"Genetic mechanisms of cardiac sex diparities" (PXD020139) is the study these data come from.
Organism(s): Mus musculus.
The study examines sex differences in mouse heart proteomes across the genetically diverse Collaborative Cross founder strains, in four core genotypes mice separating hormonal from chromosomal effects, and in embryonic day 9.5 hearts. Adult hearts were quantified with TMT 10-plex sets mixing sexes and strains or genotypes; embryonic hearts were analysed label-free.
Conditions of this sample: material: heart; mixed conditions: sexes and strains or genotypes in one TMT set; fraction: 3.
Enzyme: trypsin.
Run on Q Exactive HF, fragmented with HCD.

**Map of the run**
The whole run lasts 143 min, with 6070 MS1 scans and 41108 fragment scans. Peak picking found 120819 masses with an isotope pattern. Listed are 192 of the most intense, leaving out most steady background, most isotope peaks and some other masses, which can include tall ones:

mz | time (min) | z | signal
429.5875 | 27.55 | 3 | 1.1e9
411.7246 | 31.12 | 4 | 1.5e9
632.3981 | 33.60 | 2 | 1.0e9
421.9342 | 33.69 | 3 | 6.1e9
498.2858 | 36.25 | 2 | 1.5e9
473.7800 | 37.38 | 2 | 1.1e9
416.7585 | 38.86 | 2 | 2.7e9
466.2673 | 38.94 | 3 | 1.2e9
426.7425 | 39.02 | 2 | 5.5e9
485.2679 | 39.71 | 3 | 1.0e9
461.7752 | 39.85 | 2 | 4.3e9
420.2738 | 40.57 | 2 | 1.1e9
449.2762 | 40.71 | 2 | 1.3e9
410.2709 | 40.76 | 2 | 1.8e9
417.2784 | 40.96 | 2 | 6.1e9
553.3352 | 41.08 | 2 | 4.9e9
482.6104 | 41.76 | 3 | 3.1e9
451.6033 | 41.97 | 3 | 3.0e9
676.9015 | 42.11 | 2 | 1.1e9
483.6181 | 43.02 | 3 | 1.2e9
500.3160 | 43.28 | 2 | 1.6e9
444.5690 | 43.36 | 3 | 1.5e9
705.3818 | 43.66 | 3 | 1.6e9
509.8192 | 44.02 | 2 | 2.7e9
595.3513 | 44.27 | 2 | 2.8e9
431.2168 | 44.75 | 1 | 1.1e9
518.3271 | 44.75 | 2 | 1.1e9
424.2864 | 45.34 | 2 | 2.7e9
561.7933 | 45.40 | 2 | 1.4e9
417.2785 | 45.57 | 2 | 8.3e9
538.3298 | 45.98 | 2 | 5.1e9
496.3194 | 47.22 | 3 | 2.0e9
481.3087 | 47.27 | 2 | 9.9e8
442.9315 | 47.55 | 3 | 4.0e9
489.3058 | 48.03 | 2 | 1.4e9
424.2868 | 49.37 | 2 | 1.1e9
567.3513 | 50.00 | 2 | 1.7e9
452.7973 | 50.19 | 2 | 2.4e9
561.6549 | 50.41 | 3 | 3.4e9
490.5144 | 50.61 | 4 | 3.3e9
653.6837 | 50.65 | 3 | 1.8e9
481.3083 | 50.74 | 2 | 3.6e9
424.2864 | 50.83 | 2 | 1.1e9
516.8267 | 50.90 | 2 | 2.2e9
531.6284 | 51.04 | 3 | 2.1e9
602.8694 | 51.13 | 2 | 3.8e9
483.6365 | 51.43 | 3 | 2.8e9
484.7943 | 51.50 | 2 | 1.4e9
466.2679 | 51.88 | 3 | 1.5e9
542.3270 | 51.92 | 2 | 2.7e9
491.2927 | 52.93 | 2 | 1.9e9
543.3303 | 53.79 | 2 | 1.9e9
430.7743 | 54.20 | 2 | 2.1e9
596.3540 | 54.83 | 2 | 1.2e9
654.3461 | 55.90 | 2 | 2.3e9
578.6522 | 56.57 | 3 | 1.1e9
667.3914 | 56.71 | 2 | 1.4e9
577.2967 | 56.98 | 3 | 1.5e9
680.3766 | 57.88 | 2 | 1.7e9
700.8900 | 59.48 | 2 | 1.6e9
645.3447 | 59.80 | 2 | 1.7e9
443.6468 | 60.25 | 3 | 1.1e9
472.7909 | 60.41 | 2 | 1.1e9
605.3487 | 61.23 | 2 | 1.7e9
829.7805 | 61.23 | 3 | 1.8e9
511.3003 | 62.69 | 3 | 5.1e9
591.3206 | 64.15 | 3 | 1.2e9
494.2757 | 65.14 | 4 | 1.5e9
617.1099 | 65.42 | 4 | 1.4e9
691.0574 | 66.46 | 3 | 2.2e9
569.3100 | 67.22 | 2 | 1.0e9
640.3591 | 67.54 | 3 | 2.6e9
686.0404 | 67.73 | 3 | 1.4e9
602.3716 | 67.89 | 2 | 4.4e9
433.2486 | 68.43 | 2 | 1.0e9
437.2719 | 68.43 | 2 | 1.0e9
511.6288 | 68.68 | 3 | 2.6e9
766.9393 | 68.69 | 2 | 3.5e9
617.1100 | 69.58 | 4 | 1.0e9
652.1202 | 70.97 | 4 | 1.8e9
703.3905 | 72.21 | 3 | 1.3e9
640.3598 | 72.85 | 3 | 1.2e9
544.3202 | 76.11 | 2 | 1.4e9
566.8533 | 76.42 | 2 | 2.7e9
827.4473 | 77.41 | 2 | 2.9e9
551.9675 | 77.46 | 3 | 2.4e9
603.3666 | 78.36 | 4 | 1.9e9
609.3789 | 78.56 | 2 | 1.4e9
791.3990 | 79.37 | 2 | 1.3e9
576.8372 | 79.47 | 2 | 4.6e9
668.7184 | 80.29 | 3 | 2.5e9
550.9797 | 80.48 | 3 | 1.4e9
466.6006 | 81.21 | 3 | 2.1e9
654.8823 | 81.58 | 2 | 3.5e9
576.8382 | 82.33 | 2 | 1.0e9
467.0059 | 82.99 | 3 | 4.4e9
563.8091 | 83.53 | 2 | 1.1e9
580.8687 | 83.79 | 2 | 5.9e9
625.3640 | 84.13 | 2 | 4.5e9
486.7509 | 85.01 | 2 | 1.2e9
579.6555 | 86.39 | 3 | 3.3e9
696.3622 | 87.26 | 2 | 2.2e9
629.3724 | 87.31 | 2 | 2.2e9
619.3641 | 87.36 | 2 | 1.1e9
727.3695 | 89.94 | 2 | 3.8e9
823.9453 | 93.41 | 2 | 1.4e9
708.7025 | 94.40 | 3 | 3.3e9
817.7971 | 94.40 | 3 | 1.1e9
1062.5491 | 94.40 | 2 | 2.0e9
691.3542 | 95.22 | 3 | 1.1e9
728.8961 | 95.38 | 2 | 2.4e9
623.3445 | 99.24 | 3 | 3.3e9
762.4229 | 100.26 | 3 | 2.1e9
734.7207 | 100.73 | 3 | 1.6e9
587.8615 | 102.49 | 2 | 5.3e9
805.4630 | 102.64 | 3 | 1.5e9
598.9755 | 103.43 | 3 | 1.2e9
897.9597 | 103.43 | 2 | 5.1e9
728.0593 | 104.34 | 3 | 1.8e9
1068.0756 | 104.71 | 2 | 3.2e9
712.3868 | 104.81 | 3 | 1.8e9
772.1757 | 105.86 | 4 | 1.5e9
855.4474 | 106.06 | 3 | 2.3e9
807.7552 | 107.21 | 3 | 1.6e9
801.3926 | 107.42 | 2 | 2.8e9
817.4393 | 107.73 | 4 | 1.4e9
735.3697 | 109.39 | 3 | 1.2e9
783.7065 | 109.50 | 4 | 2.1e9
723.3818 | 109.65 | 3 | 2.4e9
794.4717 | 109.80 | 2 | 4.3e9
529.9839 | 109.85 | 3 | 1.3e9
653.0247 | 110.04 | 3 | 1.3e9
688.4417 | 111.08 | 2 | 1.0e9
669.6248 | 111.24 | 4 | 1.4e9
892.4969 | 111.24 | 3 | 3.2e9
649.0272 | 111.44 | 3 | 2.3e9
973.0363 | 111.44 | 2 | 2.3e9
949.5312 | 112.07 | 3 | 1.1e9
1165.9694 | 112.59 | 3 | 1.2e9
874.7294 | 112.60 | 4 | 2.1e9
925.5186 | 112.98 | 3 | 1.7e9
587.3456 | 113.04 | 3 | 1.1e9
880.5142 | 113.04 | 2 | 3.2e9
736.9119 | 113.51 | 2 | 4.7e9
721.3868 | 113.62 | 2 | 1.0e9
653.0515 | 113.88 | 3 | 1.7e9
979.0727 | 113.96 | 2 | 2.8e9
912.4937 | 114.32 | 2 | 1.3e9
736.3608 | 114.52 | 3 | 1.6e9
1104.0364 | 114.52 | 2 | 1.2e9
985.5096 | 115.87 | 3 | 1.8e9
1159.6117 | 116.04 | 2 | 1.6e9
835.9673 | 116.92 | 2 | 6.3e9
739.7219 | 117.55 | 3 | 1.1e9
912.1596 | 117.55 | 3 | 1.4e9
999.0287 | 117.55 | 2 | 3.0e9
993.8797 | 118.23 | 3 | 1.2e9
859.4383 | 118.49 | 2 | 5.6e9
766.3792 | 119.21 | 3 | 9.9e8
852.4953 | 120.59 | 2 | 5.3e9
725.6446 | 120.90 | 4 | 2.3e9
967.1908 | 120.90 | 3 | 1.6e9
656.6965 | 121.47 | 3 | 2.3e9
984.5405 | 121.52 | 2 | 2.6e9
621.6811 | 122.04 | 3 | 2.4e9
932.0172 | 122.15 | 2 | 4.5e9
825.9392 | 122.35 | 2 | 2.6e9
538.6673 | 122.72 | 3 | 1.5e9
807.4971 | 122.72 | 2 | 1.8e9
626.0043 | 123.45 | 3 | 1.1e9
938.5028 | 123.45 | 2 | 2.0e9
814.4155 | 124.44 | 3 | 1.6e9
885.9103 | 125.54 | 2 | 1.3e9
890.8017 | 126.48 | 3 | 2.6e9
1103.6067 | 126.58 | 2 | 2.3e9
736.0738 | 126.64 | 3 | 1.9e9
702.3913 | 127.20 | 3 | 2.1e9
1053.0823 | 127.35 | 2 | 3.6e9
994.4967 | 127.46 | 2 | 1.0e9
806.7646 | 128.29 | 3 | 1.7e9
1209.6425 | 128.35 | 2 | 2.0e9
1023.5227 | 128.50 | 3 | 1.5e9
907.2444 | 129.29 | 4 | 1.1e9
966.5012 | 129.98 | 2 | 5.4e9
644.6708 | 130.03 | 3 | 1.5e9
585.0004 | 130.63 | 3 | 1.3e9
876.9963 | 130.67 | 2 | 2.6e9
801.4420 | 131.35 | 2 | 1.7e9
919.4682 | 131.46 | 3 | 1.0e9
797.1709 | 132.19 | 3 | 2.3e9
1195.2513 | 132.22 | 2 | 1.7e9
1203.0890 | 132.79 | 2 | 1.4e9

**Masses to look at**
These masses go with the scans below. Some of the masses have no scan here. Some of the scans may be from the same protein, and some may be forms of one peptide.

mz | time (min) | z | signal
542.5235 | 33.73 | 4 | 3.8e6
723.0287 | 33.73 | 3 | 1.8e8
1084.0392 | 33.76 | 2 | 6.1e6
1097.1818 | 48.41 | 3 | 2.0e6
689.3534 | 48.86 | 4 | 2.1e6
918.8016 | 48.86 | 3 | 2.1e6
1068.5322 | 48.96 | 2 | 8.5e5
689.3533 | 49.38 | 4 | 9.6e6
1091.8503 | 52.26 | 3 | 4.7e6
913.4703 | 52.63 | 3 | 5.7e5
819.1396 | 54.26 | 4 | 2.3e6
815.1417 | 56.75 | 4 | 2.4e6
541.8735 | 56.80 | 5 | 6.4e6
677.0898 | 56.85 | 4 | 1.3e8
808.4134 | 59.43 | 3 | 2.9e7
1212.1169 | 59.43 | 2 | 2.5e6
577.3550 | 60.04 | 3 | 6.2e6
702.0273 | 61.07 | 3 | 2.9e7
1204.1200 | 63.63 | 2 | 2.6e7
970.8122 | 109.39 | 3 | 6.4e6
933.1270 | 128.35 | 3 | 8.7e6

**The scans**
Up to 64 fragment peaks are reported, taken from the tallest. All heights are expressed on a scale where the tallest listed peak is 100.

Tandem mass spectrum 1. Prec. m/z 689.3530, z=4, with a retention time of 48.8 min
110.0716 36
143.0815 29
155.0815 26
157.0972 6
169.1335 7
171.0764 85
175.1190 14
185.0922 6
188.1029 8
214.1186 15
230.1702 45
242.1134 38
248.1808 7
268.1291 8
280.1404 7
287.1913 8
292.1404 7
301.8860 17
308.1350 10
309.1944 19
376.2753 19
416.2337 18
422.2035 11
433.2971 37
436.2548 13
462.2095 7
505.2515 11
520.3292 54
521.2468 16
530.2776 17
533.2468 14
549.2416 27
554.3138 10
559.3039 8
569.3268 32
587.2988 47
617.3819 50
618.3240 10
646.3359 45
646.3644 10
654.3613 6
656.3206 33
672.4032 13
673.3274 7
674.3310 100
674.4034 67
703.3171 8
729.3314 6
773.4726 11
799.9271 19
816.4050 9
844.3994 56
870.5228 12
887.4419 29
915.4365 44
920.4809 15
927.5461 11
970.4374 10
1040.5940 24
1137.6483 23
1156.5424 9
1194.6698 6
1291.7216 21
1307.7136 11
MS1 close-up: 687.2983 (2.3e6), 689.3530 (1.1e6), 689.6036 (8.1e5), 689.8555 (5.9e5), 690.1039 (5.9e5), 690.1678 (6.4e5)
Candidate: [TMT6plex]-GENGSP[Oxidation]GAP[Oxidation]GAP[Oxidation]GHPGPP[Oxidation]GPVGPSGK[TMT6plex]
Confidence in the match: 45%
Could also be: [TMT6plex]-GENGSP[Oxidation]GAP[Oxidation]GAPGHP[Oxidation]GPP[Oxidation]GPVGPSGK[TMT6plex] 30%; anything else 25%
Protein: Collagen alpha-1(III) chain (Col3a1, P08121), if the peptide is right
Assignments for the leading candidate:
110.07 Imm-H
143.08 int(P[Oxidation]G-CO)
155.08 int(PG)
157.10 int(VG)
171.08 int(P[Oxidation]G)
185.09 int(AP[Oxidation])
230.17 tag ion
242.11 int(P[Oxidation]GA)
268.13 int(GPP[Oxidation])
287.19 b1
292.14 int(GHP)
308.14 int(P[Oxidation]GH)
309.19 y4++
376.28 y1
416.23 b2
422.20 int(PGPP[Oxidation]G)
433.30 y2
462.21 int(P[Oxidation]GHPG)
520.33 y3
530.28 b3
549.24 int(P[Oxidation]GAP[Oxidation]GH)
559.30 a4
569.33 y10++
587.30 b4
617.38 y4
646.34 a5
646.36 y12++
656.32 b5-H2O
674.33 b5
674.40 y5
773.47 y6
799.93 y15++
816.41 a7
844.40 b7
870.52 y7
887.44 a8
915.44 b8
920.48 y18++
927.55 y8
1040.59 y9
1137.65 y10
1156.54 b11
1194.67 y11
1291.72 y12

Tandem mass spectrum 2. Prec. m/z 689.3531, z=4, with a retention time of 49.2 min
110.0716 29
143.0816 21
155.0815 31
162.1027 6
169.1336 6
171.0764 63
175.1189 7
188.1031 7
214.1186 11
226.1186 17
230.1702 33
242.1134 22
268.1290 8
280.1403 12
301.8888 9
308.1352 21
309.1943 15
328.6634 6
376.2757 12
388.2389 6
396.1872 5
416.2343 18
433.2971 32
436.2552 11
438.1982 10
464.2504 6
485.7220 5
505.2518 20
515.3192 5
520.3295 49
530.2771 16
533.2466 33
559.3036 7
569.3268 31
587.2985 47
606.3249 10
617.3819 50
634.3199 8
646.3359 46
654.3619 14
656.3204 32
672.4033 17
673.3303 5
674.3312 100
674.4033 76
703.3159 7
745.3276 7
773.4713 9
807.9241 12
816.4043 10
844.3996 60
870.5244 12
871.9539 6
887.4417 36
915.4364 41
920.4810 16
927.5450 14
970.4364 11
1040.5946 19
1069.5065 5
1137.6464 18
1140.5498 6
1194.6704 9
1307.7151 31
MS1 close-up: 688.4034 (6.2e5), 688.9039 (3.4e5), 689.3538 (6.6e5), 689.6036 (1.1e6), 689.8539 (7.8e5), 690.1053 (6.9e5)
Candidate: [TMT6plex]-GENGSP[Oxidation]GAPGAP[Oxidation]GHP[Oxidation]GPP[Oxidation]GPVGPSGK[TMT6plex]
Confidence in the match: 75%
Could also be: anything else 25%
Protein: Collagen alpha-1(III) chain (Col3a1, P08121), if the peptide is right
Assignments:
110.07 Imm-H
143.08 int(P[Oxidation]G-CO)
155.08 int(PG)
171.08 int(P[Oxidation]G)
226.12 int(GAP)
230.17 tag ion
242.11 int(P[Oxidation]GA)
268.13 int(P[Oxidation]GP)
308.14 int(P[Oxidation]GH)
309.19 y4++
376.28 y1
388.24 a2
396.19 int(P[Oxidation]GAPG)
416.23 b2
433.30 y2
438.20 int(P[Oxidation]GPP[Oxidation]G)
464.25 int(PP[Oxidation]GPV)
520.33 y3
530.28 b3
533.25 int(PGAP[Oxidation]GH)
559.30 a4
569.33 y10++
587.30 b4
617.38 y4
646.34 a5
654.36 y12++
656.32 b5-H2O
674.33 b5
674.40 y5
773.47 y6
807.92 y15++
816.40 a7
844.40 b7
870.52 y7
871.95 y17++
887.44 a8
915.44 b8
920.48 y18++
927.55 y8
1040.59 y9
1069.51 b10
1137.65 y10
1140.55 b11
1194.67 y11
1307.72 y12

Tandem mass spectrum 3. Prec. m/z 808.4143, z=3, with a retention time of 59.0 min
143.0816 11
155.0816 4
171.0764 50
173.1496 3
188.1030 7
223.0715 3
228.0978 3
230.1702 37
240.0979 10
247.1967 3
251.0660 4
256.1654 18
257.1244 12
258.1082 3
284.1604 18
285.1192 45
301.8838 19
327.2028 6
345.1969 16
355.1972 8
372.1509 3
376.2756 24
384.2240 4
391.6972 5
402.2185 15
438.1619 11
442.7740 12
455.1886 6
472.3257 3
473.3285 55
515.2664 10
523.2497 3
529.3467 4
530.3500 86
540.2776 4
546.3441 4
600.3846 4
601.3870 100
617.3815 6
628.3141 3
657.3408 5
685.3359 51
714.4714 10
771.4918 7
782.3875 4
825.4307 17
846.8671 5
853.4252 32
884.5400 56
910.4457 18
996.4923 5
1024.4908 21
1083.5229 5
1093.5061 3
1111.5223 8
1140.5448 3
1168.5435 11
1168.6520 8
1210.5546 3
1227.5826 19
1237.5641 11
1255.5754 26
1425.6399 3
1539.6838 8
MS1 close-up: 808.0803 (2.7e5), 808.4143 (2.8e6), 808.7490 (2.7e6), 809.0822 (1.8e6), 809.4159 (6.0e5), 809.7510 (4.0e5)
Candidate: [TMT6plex]-DGP[Oxidation]P[Oxidation]GPAGNSGSP[Oxidation]GNP[Oxidation]GIAGPK[TMT6plex]
Confidence in the match: 75%
Could also be: anything else 25%
Protein: Collagen alpha-1(III) chain (Col3a1, P08121), if the peptide is right
Assignments:
143.08 int(GP[Oxidation]-CO)
155.08 int(GP)
171.08 int(GP[Oxidation])
228.10 int(NP[Oxidation])
230.17 tag ion
240.10 int(GSP[Oxidation]-H2O)
258.11 int(GSP[Oxidation])
284.16 int(P[Oxidation]GI)
285.12 int(P[Oxidation]GN)
345.20 b1
355.20 int(P[Oxidation]GIA)
372.15 int(SP[Oxidation]GN)
376.28 y1
402.22 b2
442.77 y7++
455.19 int(P[Oxidation]GNP[Oxidation]G)
473.33 y2
515.27 b3
530.35 y3
601.39 y4
628.31 b4
657.34 a5
685.34 b5
714.47 y5
771.49 y6
782.39 b6
825.43 a7
853.43 b7
884.54 y7
910.45 b8
996.49 a9
1024.49 b9
1083.52 a10
1093.51 b10-H2O
1111.52 b10
1140.54 a11
1168.54 b11
1168.65 y10
1227.58 a12
1237.56 b12-H2O
1255.58 b12
1425.64 b14
1539.68 b15

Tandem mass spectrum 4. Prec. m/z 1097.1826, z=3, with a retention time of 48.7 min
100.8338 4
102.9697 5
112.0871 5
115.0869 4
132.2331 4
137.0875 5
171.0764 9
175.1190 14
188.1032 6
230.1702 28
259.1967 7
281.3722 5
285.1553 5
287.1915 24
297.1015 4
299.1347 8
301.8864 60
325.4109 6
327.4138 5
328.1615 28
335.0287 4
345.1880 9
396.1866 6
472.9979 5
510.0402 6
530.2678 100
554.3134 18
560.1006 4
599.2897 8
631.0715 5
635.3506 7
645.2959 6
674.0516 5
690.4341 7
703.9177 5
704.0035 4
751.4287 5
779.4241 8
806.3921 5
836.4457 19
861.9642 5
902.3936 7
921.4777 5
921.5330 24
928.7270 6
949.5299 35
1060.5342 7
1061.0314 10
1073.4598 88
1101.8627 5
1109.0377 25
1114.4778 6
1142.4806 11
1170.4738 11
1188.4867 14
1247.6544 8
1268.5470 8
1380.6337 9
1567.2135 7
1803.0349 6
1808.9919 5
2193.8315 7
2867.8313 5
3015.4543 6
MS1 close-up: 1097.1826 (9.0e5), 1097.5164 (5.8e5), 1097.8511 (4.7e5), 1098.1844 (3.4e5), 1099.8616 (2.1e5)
Candidate: [TMT6plex]-GPP[Oxidation]GPQGLP[Oxidation]GQP[Oxidation]GTAGEP[Oxidation]GRDGNP[Oxidation]GSDGQP[Oxidation]GR
Confidence in the match: 35%
Could also be: anything else 65%
Protein: Collagen alpha-1(III) chain (Col3a1, P08121), if the peptide is right
Assignments:
112.09 Imm-R-NH3
171.08 int(P[Oxidation]G)
175.12 y1
230.17 tag ion
259.20 a1
287.19 b1
299.13 int(P[Oxidation]GQ)
328.16 y3-NH3
345.19 y3
396.19 int(P[Oxidation]GPQ)
530.27 y5
554.31 b4
645.30 y6
751.43 a6
779.42 b6
836.45 b7
902.39 y9
921.53 a8
949.53 b8
1073.46 y11
1109.04 b21++
1114.48 y23++
1170.47 y12-H2O
1188.49 y12
1247.65 b11
1380.63 b27++

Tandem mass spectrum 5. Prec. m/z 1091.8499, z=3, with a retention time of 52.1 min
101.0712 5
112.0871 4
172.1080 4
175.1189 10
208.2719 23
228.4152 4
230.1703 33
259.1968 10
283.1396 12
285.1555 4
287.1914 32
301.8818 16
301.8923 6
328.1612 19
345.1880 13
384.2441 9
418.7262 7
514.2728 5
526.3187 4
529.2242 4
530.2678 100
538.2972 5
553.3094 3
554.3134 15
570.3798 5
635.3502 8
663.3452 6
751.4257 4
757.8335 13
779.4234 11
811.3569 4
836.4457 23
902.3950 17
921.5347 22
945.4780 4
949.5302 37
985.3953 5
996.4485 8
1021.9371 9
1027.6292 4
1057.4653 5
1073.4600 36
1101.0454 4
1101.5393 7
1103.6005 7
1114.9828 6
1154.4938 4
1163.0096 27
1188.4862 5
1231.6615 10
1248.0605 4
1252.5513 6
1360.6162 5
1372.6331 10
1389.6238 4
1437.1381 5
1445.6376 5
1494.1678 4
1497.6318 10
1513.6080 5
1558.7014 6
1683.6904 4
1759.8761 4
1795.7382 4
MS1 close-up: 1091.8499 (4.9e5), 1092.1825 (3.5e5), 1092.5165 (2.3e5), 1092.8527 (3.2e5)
Candidate: [TMT6plex]-GPP[Oxidation]GPQGLPGQP[Oxidation]GTAGEP[Oxidation]GRDGNP[Oxidation]GSDGQP[Oxidation]GR
Confidence in the match: 40%
Could also be: anything else 60%
Protein: Collagen alpha-1(III) chain (Col3a1, P08121), if the peptide is right
Assignments:
101.07 Imm-Q
112.09 Imm-R-NH3
175.12 y1
230.17 tag ion
259.20 a1
283.14 int(GPQ)
287.19 b1
328.16 y3-NH3
345.19 y3
384.24 b2
526.32 a4
529.22 int(P[Oxidation]GTAGE)
530.27 y5
554.31 b4
751.43 a6
757.83 y15++
779.42 b6
836.45 b7
902.40 y9
921.53 a8
949.53 b8
996.45 y31+++
1021.94 y21++
1073.46 y11
1101.05 b21++
1101.54 b21++ isotope
1103.60 b10
1154.49 y24-NH3++
1163.01 y24++
1188.49 y12
1231.66 b11
1248.06 y26++
1360.62 y28++
1372.63 b27++
1437.14 y30-NH3++
1445.64 y30++
1494.17 y31++
1497.63 y15-NH3
1683.69 y17-NH3
1759.88 b17

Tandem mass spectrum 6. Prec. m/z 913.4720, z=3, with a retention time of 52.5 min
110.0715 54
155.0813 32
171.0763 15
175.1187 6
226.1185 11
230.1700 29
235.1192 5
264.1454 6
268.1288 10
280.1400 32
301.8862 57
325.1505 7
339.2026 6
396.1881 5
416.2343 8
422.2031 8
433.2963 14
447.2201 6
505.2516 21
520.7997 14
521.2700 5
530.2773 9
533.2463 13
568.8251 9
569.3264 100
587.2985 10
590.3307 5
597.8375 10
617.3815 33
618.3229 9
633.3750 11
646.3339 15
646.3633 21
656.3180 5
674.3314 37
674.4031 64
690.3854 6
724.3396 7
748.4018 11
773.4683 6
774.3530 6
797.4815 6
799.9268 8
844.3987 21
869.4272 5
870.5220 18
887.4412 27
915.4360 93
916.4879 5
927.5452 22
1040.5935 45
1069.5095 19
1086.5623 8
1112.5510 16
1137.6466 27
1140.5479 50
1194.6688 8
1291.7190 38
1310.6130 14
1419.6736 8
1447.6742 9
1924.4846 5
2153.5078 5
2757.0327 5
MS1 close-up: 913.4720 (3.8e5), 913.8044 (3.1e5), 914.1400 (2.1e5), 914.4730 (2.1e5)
Candidate: [TMT6plex]-GENGSP[Oxidation]GAPGAP[Oxidation]GHPGPP[Oxidation]GPVGPSGK[TMT6plex]
Confidence in the match: 75%
Could also be: anything else 25%
Protein: Collagen alpha-1(III) chain (Col3a1, P08121), if the peptide is right
Assignments:
110.07 Imm-H
155.08 int(PG)
171.08 int(P[Oxidation]G)
226.12 int(GAP)
230.17 tag ion
235.12 int(HP)
268.13 int(GPP[Oxidation])
325.15 int(GPP[Oxidation]G)
396.19 int(P[Oxidation]GAPG)
416.23 b2
422.20 int(PGPP[Oxidation]G)
433.30 y2
520.80 y9++
521.27 int(PP[Oxidation]GPVG)
530.28 b3
533.25 int(PGAP[Oxidation]GH)
569.33 y10++
587.30 b4
597.84 y11++
617.38 y4
646.33 a5
646.36 y12++
656.32 b5-H2O
674.33 b5
674.40 y5
724.34 b14++
773.47 y6
799.93 y15++
844.40 b7
870.52 y7
887.44 a8
915.44 b8
927.55 y8
1040.59 y9
1069.51 b10
1112.55 a11
1137.65 y10
1140.55 b11
1194.67 y11
1291.72 y12
1310.61 b13
1419.67 a14
1447.67 b14

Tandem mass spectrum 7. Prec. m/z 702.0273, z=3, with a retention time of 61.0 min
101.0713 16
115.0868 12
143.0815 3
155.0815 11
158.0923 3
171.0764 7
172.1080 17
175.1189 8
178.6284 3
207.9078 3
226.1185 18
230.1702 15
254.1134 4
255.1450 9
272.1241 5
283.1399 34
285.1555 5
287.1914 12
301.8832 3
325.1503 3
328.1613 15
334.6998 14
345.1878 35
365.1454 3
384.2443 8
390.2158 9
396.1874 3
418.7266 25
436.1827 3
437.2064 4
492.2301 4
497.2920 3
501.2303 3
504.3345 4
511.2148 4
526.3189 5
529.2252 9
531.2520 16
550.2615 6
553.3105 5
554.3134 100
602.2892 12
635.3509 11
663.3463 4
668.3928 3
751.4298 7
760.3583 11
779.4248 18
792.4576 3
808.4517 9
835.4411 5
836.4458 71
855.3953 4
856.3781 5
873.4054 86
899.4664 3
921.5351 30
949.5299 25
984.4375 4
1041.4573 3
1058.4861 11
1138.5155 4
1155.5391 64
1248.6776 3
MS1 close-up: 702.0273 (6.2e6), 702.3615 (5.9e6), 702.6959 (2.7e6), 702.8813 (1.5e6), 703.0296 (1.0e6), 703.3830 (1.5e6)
Candidate: [TMT6plex]-GPP[Oxidation]GPQGLPGQP[Oxidation]GTAGEP[Oxidation]GR
Confidence in the match: 75%
Could also be: anything else 25%
Protein: Collagen alpha-1(III) chain (Col3a1, P08121), if the peptide is right
Assignments:
101.07 Imm-Q
143.08 int(P[Oxidation]G-CO)
155.08 int(GP)
158.09 y1-NH3
171.08 int(P[Oxidation]G)
175.12 y1
226.12 int(PQ)
230.17 tag ion
254.11 int(P[Oxidation]GT-H2O)
272.12 int(P[Oxidation]GT)
283.14 int(GPQ)
287.19 b1
328.16 y3-NH3
345.19 y3
384.24 b2
396.19 int(P[Oxidation]GPQ)
437.21 y9++
492.23 y10-H2O++
497.29 b3
526.32 a4
529.23 int(P[Oxidation]GTAGE)
531.25 y5
550.26 int(PP[Oxidation]GPQG)
554.31 b4
602.29 y6
751.43 a6
760.36 y8
779.42 b6
808.45 a7
836.45 b7
855.40 y9-H2O
856.38 y9-NH3
873.41 y9
921.54 a8
949.53 b8
984.44 y10-NH3
1041.46 y11-NH3
1058.49 y11
1138.52 y12-NH3
1155.54 y12

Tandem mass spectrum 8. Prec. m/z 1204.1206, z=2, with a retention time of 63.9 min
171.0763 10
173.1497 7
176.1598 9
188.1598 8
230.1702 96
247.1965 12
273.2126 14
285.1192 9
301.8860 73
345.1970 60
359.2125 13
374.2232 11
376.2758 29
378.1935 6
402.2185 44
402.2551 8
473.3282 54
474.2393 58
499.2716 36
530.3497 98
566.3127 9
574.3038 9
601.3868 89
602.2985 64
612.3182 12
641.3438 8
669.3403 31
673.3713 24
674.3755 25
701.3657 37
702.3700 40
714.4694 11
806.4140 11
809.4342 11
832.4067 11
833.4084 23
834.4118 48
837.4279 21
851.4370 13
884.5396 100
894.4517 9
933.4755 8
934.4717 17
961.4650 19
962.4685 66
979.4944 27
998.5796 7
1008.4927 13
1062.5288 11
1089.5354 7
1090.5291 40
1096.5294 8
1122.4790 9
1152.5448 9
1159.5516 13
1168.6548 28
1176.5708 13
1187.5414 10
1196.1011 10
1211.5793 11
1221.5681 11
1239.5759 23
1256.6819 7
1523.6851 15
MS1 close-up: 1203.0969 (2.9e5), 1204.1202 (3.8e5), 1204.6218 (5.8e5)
Candidate: [TMT6plex]-DGPP[Oxidation]GPAGNSGSP[Oxidation]GNP[Oxidation]GIAGPK[TMT6plex]
Confidence in the match: 75%
Could also be: anything else 25%
Protein: Collagen alpha-1(III) chain (Col3a1, P08121), if the peptide is right
Assignments:
171.08 int(P[Oxidation]G)
230.17 tag ion
285.12 int(P[Oxidation]GN)
345.20 b1
374.22 a2
376.28 y1
402.22 b2
473.33 y2
499.27 b3
530.35 y3
601.39 y4
612.32 b4
641.34 a5
669.34 b5
714.47 y5
809.43 a7
837.43 b7
884.54 y7
894.45 b8
998.58 y8
1008.49 b9
1152.54 b11
1168.65 y10
1211.58 a12
1221.57 b12-H2O
1239.58 b12
1523.69 b15

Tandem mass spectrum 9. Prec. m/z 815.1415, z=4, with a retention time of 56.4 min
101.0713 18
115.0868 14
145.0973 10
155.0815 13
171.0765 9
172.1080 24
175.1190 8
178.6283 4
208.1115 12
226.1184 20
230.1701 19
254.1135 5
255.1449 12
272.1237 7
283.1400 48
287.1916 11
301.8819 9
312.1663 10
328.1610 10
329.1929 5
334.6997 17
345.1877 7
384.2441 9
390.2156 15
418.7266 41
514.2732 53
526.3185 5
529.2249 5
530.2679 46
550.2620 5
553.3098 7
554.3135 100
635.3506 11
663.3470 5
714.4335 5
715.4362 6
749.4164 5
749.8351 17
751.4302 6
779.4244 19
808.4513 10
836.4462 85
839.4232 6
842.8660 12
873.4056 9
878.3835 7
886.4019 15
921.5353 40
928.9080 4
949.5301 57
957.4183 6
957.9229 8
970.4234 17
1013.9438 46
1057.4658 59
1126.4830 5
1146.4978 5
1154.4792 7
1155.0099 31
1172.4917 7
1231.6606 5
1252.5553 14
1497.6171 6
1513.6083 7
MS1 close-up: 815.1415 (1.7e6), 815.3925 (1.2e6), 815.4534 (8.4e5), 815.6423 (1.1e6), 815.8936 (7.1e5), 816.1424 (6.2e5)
Candidate: [TMT6plex]-GPP[Oxidation]GPQGLPGQP[Oxidation]GTAGEP[Oxidation]GRDGNPGSDGQP[Oxidation]GR
Confidence in the match: 35%
Could also be: [TMT6plex]-GPP[Oxidation]GPQGLPGQP[Oxidation]GTAGEP[Oxidation]GRDGNP[Oxidation]GSDGQPGR 35%; anything else 30%
Protein: Collagen alpha-1(III) chain (Col3a1, P08121), if the peptide is right
Assignments for the leading candidate:
101.07 Imm-Q
155.08 int(GP)
171.08 int(P[Oxidation]G)
175.12 y1
226.12 int(PQ)
230.17 tag ion
254.11 int(P[Oxidation]GT-H2O)
272.12 int(P[Oxidation]GT)
283.14 int(GPQ)
287.19 b1
328.16 y3-NH3
345.19 y3
384.24 b2
526.32 a4
529.22 int(P[Oxidation]GTAGE)
530.27 y5
550.26 int(PP[Oxidation]GPQG)
554.31 b4
749.84 y15++
751.43 a6
779.42 b6
808.45 a7
836.45 b7
842.87 y17++
878.38 y18++
886.40 y9
921.54 a8
928.91 y19++
949.53 b8
957.42 y20++
957.92 y20++ isotope
1013.94 y21++
1057.47 y11
1146.50 y24-NH3++
1154.48 y12-H2O
1155.01 y24++
1172.49 y12
1231.66 b11

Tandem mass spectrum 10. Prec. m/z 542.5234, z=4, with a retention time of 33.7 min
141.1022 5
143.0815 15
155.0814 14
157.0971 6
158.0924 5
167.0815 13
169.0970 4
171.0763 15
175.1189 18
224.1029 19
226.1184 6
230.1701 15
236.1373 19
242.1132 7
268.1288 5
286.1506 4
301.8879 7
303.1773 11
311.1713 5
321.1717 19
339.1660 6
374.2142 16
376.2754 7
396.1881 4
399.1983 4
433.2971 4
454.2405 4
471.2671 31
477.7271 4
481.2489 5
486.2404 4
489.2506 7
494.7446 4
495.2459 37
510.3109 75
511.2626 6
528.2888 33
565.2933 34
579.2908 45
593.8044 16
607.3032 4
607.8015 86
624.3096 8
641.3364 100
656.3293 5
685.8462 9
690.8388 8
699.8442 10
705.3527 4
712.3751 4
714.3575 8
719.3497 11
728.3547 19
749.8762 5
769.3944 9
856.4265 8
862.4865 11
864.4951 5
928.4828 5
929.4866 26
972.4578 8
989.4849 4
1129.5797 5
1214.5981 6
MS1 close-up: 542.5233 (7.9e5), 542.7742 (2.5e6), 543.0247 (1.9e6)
Candidate: [TMT6plex]-SGDRGETGPAGPSGAP[Oxidation]GPAGAR
Confidence in the match: 90%
Protein: Collagen alpha-1(III) chain (Col3a1, P08121)
Assignments:
141.10 int(PA-CO)
143.08 int(P[Oxidation]G-CO)
155.08 int(GP)
158.09 y1-NH3
169.10 int(PA)
171.08 int(P[Oxidation]G)
175.12 y1
224.10 int(GPS-H2O)
226.12 int(GPA)
230.17 tag ion
236.14 y5++
242.11 int(GPS)
268.13 int(P[Oxidation]GP)
286.15 y3-NH3
303.18 y3
321.17 y7++
339.17 int(AP[Oxidation]GP)
374.21 y4
396.19 int(P[Oxidation]GPAG)
454.24 y5-NH3
471.27 y5
486.24 b8-H2O++
489.25 b3
495.25 b8++
511.26 y6-NH3
528.29 y6
579.29 b10++
607.80 b11++
624.31 y7-NH3
641.34 y7
656.33 b12++
690.84 b13-H2O++
699.84 b13++
712.38 y8
719.35 b14-H2O++
728.35 b14++
769.39 y9
856.43 y10
972.46 b8-NH3
989.48 b8
1214.60 b11

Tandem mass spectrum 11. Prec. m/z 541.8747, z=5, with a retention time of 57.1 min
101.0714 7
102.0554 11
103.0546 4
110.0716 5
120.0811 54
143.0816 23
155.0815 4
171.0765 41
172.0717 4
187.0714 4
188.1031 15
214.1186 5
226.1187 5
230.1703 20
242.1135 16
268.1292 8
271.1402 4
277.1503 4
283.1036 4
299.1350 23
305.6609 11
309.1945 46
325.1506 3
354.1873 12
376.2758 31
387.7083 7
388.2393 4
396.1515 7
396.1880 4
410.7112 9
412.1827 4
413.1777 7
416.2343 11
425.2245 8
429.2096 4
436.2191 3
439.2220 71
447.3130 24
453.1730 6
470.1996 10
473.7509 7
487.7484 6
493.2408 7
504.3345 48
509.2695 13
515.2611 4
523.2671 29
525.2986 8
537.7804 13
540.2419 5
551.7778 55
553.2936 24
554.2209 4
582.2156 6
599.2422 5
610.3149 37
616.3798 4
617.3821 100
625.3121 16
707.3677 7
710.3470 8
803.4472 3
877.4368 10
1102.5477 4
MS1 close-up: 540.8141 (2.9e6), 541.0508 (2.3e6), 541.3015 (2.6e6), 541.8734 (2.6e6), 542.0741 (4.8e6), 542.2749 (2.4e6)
Candidate: [TMT6plex]-GEHGPP[Oxidation]GPAGFP[Oxidation]GAP[Oxidation]GQNGEP[Oxidation]GAK[TMT6plex]
Confidence in the match: 75%
Could also be: anything else 25%
Protein: Collagen alpha-1(III) chain (Col3a1, P08121), if the peptide is right
Assignments:
101.07 Imm-Q
102.06 Imm-E
110.07 Imm-H
120.08 Imm-F
143.08 int(P[Oxidation]G-CO)
155.08 int(GP)
171.08 int(P[Oxidation]G)
172.07 int(NG)
187.07 int(GE)
226.12 int(GPA)
230.17 tag ion
242.11 int(P[Oxidation]GA)
268.13 int(GPP[Oxidation])
277.15 b3++
299.14 int(P[Oxidation]GQ)
305.66 b4++
309.19 y4++
325.15 int(GPP[Oxidation]G)
354.19 b5++
376.28 y1
388.24 a2
396.19 int(P[Oxidation]GPAG)
410.71 b6++
412.18 int(P[Oxidation]GAP[Oxidation]G)
413.18 int(P[Oxidation]GQN)
416.23 b2
436.22 int(PP[Oxidation]GPA)
439.22 b7++
447.31 y2
470.20 int(P[Oxidation]GQNG)
487.75 b8++
493.24 int(PP[Oxidation]GPAG)
504.33 y3
523.27 b9++
525.30 a3
540.24 int(P[Oxidation]GAP[Oxidation]GQ)
551.78 b10++
553.29 b3
599.24 int(P[Oxidation]GQNGE)
610.31 b4
617.38 y4
625.31 b11++
707.37 b5
710.35 b13++
803.45 y6
877.44 b7
1102.55 b10

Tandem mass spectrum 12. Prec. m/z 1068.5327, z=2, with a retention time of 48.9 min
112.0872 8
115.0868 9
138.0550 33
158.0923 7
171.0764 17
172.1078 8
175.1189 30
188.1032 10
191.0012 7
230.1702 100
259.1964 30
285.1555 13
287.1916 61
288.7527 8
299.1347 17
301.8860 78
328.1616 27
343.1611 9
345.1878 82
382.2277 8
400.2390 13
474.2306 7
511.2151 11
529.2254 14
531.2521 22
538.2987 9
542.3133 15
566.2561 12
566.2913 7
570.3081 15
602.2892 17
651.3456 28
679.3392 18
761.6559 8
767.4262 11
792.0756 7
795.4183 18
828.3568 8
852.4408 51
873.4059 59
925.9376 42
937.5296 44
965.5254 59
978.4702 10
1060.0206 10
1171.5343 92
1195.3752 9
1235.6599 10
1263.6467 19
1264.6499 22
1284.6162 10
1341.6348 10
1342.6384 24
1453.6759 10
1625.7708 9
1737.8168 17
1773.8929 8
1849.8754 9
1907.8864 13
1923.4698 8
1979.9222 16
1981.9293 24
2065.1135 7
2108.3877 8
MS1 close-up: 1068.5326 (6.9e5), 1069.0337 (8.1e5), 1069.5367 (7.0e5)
Candidate: [TMT6plex]-GP[Oxidation]P[Oxidation]GPQGLP[Oxidation]GQP[Oxidation]GTAGEP[Oxidation]GR
Confidence in the match: 75%
Could also be: anything else 25%
Protein: Collagen alpha-1(III) chain (Col3a1, P08121), if the peptide is right
Assignments:
112.09 Imm-R-NH3
158.09 y1-NH3
171.08 int(P[Oxidation]G)
175.12 y1
230.17 tag ion
259.20 a1
287.19 b1
299.13 int(P[Oxidation]GQ)
328.16 y3-NH3
343.16 int(P[Oxidation]GTA)
345.19 y3
382.23 b2-H2O
400.24 b2
474.23 y4
529.23 int(P[Oxidation]GTAGE)
531.25 y5
542.31 a4
566.26 int(P[Oxidation]P[Oxidation]GPQG)
566.29 int(P[Oxidation]GPQGL)
570.31 b4
602.29 y6
767.43 a6
795.42 b6
852.44 b7
873.41 y9
937.53 a8
965.53 b8
1060.02 p-NH3++
1171.53 y12
1235.66 a11
1263.65 b11
1264.65 b11 isotope
1284.62 y13
1341.63 y14
1849.88 y19

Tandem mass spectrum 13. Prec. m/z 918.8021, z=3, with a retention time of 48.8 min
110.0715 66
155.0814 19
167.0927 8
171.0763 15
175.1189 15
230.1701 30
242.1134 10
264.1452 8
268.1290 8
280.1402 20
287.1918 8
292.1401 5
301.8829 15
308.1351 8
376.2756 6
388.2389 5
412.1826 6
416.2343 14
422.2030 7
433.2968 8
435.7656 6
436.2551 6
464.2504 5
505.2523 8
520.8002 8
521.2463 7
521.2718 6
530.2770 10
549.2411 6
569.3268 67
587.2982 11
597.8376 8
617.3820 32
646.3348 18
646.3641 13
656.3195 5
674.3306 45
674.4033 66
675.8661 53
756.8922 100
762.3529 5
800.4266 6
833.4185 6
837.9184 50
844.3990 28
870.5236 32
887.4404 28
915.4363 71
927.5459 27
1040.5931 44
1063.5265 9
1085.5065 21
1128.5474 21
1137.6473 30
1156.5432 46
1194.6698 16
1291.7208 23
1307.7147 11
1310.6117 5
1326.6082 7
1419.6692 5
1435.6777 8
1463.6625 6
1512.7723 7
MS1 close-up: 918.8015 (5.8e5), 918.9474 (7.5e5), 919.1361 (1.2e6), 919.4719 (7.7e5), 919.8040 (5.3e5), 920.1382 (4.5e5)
Candidate: [TMT6plex]-GENGSP[Oxidation]GAP[Oxidation]GAP[Oxidation]GHPGPP[Oxidation]GPVGPSGK[TMT6plex]
Confidence in the match: 70%
Could also be: anything else 30%
Protein: Collagen alpha-1(III) chain (Col3a1, P08121), if the peptide is right
Assignments:
110.07 Imm-H
155.08 int(PG)
171.08 int(P[Oxidation]G)
230.17 tag ion
242.11 int(P[Oxidation]GA)
268.13 int(GPP[Oxidation])
287.19 b1
292.14 int(GHP)
308.14 int(P[Oxidation]GH)
376.28 y1
388.24 a2
412.18 int(P[Oxidation]GAP[Oxidation]G)
416.23 b2
422.20 int(PGPP[Oxidation]G)
433.30 y2
435.77 y7++
464.25 int(PP[Oxidation]GPV)
520.80 y9++
521.27 int(PP[Oxidation]GPVG)
530.28 b3
549.24 int(P[Oxidation]GAP[Oxidation]GH)
569.33 y10++
587.30 b4
597.84 y11++
617.38 y4
646.33 a5
646.36 y12++
656.32 b5-H2O
674.33 b5
674.40 y5
844.40 b7
870.52 y7
887.44 a8
915.44 b8
927.55 y8
1040.59 y9
1085.51 b10
1128.55 a11
1137.65 y10
1156.54 b11
1194.67 y11
1291.72 y12
1326.61 b13
1435.68 a14
1463.66 b14

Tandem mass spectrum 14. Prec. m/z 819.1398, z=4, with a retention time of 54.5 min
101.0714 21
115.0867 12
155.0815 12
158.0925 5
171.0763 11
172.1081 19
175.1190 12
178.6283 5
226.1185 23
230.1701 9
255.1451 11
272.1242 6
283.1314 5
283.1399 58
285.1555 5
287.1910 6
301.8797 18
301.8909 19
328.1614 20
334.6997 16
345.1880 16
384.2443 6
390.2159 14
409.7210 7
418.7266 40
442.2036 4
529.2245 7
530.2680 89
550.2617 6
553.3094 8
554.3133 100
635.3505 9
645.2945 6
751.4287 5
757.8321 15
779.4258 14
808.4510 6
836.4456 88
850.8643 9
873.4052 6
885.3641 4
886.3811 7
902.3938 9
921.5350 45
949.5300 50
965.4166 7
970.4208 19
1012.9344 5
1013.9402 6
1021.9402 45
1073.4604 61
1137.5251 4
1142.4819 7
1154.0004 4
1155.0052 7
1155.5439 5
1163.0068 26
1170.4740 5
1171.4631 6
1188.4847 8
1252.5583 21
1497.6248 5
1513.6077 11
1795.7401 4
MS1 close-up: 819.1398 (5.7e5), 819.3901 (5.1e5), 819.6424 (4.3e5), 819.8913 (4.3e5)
Candidate: [TMT6plex]-GPP[Oxidation]GPQGLPGQP[Oxidation]GTAGEP[Oxidation]GRDGNP[Oxidation]GSDGQP[Oxidation]GR
Confidence in the match: 60%
Could also be: [TMT6plex]-GPP[Oxidation]GPQGLP[Oxidation]GQPGTAGEP[Oxidation]GRDGNP[Oxidation]GSDGQP[Oxidation]GR 15%; anything else 25%
Protein: Collagen alpha-1(III) chain (Col3a1, P08121), if the peptide is right
Assignments for the leading candidate:
101.07 Imm-Q
155.08 int(GP)
158.09 y1-NH3
171.08 int(P[Oxidation]G)
175.12 y1
226.12 int(PQ)
230.17 tag ion
272.12 int(P[Oxidation]GT)
283.14 int(GPQ)
287.19 b1
328.16 y3-NH3
345.19 y3
384.24 b2
442.20 int(P[Oxidation]GRD)
529.22 int(P[Oxidation]GTAGE)
530.27 y5
550.26 int(PP[Oxidation]GPQG)
554.31 b4
645.29 y6
751.43 a6
757.83 y15++
779.43 b6
808.45 a7
836.45 b7
850.86 y17++
885.36 y9-NH3
886.38 y18++
902.39 y9
921.54 a8
949.53 b8
965.42 y20++
1012.93 y21-H2O++
1021.94 y21++
1073.46 y11
1154.00 y24-H2O++
1163.01 y24++
1170.47 y12-H2O
1171.46 y12-NH3
1188.48 y12
1497.62 y15-NH3

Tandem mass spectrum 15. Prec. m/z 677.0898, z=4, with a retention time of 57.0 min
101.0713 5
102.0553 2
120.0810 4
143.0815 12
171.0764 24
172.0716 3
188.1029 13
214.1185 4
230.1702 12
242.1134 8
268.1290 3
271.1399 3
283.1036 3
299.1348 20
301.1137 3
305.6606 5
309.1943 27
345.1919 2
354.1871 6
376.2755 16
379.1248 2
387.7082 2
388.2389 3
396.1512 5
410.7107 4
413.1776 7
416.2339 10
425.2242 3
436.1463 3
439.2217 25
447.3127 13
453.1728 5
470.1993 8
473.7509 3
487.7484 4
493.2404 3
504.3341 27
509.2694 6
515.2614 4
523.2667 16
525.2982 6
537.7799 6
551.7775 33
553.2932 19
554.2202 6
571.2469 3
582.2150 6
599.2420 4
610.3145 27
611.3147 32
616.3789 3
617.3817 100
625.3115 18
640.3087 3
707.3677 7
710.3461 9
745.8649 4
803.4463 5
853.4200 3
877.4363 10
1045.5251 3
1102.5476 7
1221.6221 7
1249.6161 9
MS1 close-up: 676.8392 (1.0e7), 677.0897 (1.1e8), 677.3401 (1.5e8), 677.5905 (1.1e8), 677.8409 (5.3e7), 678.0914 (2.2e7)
Candidate: [TMT6plex]-GEHGPP[Oxidation]GPAGFP[Oxidation]GAP[Oxidation]GQNGEP[Oxidation]GAK[TMT6plex]
Confidence in the match: 75%
Could also be: anything else 25%
Protein: Collagen alpha-1(III) chain (Col3a1, P08121), if the peptide is right
Assignments:
101.07 Imm-Q
102.06 Imm-E
120.08 Imm-F
143.08 int(P[Oxidation]G-CO)
171.08 int(P[Oxidation]G)
172.07 int(NG)
230.17 tag ion
242.11 int(P[Oxidation]GA)
268.13 int(GPP[Oxidation])
283.10 int(NGE-H2O)
299.13 int(P[Oxidation]GQ)
301.11 int(NGE)
305.66 b4++
309.19 y4++
354.19 b5++
376.28 y1
388.24 a2
410.71 b6++
413.18 int(P[Oxidation]GQN)
416.23 b2
439.22 b7++
447.31 y2
470.20 int(P[Oxidation]GQNG)
487.75 b8++
493.24 int(PP[Oxidation]GPAG)
504.33 y3
523.27 b9++
525.30 a3
551.78 b10++
553.29 b3
599.24 int(P[Oxidation]GQNGE)
610.31 b4
617.38 y4
625.31 b11++
707.37 b5
710.35 b13++
745.86 b14++
803.45 y6
877.44 b7
1045.53 b9
1102.55 b10
1221.62 a11
1249.62 b11

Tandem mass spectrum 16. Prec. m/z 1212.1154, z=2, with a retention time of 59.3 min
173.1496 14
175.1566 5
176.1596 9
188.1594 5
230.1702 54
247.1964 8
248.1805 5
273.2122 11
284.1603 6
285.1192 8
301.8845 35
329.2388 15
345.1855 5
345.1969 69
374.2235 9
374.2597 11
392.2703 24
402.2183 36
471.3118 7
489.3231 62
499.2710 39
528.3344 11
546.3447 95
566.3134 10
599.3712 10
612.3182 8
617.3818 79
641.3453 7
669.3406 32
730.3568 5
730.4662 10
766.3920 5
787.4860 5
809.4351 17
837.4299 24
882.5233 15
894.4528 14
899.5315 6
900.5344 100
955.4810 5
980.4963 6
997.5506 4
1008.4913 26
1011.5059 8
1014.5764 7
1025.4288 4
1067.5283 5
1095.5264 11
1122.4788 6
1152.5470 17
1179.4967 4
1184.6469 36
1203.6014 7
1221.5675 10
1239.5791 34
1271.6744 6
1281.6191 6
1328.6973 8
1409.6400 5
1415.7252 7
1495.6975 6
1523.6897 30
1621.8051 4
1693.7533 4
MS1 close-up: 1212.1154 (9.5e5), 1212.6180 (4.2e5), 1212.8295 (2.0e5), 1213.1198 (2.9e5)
Candidate: [TMT6plex]-DGPP[Oxidation]GPAGNSGSP[Oxidation]GNP[Oxidation]GIAGP[Oxidation]K[TMT6plex]
Confidence in the match: 75%
Could also be: anything else 25%
Protein: Collagen alpha-1(III) chain (Col3a1, P08121), if the peptide is right
Assignments:
230.17 tag ion
284.16 int(P[Oxidation]GI)
285.12 int(P[Oxidation]GN)
345.20 b1
374.22 a2
402.22 b2
471.31 y2-H2O
489.32 y2
499.27 b3
528.33 y3-H2O
546.34 y3
599.37 y4-H2O
612.32 b4
617.38 y4
641.35 a5
669.34 b5
730.47 y5
766.39 b6
787.49 y6
809.44 a7
837.43 b7
894.45 b8
900.53 y7
980.50 a9
997.55 y8-NH3
1008.49 b9
1011.51 y20++
1014.58 y8
1067.53 a10
1095.53 b10
1152.55 b11
1184.65 y10
1203.60 p-NH3++
1221.57 b12-H2O
1239.58 b12
1271.67 y11
1328.70 y12
1409.64 b14
1415.73 y13
1495.70 a15
1523.69 b15
1693.75 b17

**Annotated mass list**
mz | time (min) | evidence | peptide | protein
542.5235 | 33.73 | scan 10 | [TMT6plex]-SGDRGETGPAGPSGAP[Oxidation]GPAGAR | Col3a1
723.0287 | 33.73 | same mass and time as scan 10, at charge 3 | [TMT6plex]-SGDRGETGPAGPSGAP[Oxidation]GPAGAR | Col3a1
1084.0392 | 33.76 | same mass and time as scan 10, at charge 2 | [TMT6plex]-SGDRGETGPAGPSGAP[Oxidation]GPAGAR | Col3a1
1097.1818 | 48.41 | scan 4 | [TMT6plex]-GPP[Oxidation]GPQGLP[Oxidation]GQP[Oxidation]GTAGEP[Oxidation]GRDGNP[Oxidation]GSDGQP[Oxidation]GR (only a guess) | Col3a1, if the peptide is right
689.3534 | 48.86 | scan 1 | [TMT6plex]-GENGSP[Oxidation]GAP[Oxidation]GAP[Oxidation]GHPGPP[Oxidation]GPVGPSGK[TMT6plex] (only a guess) | Col3a1, if the peptide is right
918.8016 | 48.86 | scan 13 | [TMT6plex]-GENGSP[Oxidation]GAP[Oxidation]GAP[Oxidation]GHPGPP[Oxidation]GPVGPSGK[TMT6plex] (uncertain) | Col3a1, if the peptide is right
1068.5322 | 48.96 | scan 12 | [TMT6plex]-GP[Oxidation]P[Oxidation]GPQGLP[Oxidation]GQP[Oxidation]GTAGEP[Oxidation]GR (uncertain) | Col3a1, if the peptide is right
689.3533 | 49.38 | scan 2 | [TMT6plex]-GENGSP[Oxidation]GAPGAP[Oxidation]GHP[Oxidation]GPP[Oxidation]GPVGPSGK[TMT6plex] (uncertain) | Col3a1, if the peptide is right
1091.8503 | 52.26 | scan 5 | [TMT6plex]-GPP[Oxidation]GPQGLPGQP[Oxidation]GTAGEP[Oxidation]GRDGNP[Oxidation]GSDGQP[Oxidation]GR (only a guess) | Col3a1, if the peptide is right
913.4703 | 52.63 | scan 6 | [TMT6plex]-GENGSP[Oxidation]GAPGAP[Oxidation]GHPGPP[Oxidation]GPVGPSGK[TMT6plex] (uncertain) | Col3a1, if the peptide is right
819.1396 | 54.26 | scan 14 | [TMT6plex]-GPP[Oxidation]GPQGLPGQP[Oxidation]GTAGEP[Oxidation]GRDGNP[Oxidation]GSDGQP[Oxidation]GR (uncertain) | Col3a1, if the peptide is right
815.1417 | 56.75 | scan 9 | [TMT6plex]-GPP[Oxidation]GPQGLPGQP[Oxidation]GTAGEP[Oxidation]GRDGNPGSDGQP[Oxidation]GR (only a guess) | Col3a1, if the peptide is right
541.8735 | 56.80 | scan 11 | [TMT6plex]-GEHGPP[Oxidation]GPAGFP[Oxidation]GAP[Oxidation]GQNGEP[Oxidation]GAK[TMT6plex] (uncertain) | Col3a1, if the peptide is right
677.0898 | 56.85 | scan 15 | [TMT6plex]-GEHGPP[Oxidation]GPAGFP[Oxidation]GAP[Oxidation]GQNGEP[Oxidation]GAK[TMT6plex] (uncertain) | Col3a1, if the peptide is right
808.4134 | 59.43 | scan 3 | [TMT6plex]-DGP[Oxidation]P[Oxidation]GPAGNSGSP[Oxidation]GNP[Oxidation]GIAGPK[TMT6plex] (uncertain) | Col3a1, if the peptide is right
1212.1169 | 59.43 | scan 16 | [TMT6plex]-DGPP[Oxidation]GPAGNSGSP[Oxidation]GNP[Oxidation]GIAGP[Oxidation]K[TMT6plex] (uncertain) | Col3a1, if the peptide is right
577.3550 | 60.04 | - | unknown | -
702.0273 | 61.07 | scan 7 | [TMT6plex]-GPP[Oxidation]GPQGLPGQP[Oxidation]GTAGEP[Oxidation]GR (uncertain) | Col3a1, if the peptide is right
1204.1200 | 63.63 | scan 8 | [TMT6plex]-DGPP[Oxidation]GPAGNSGSP[Oxidation]GNP[Oxidation]GIAGPK[TMT6plex] (uncertain) | Col3a1, if the peptide is right
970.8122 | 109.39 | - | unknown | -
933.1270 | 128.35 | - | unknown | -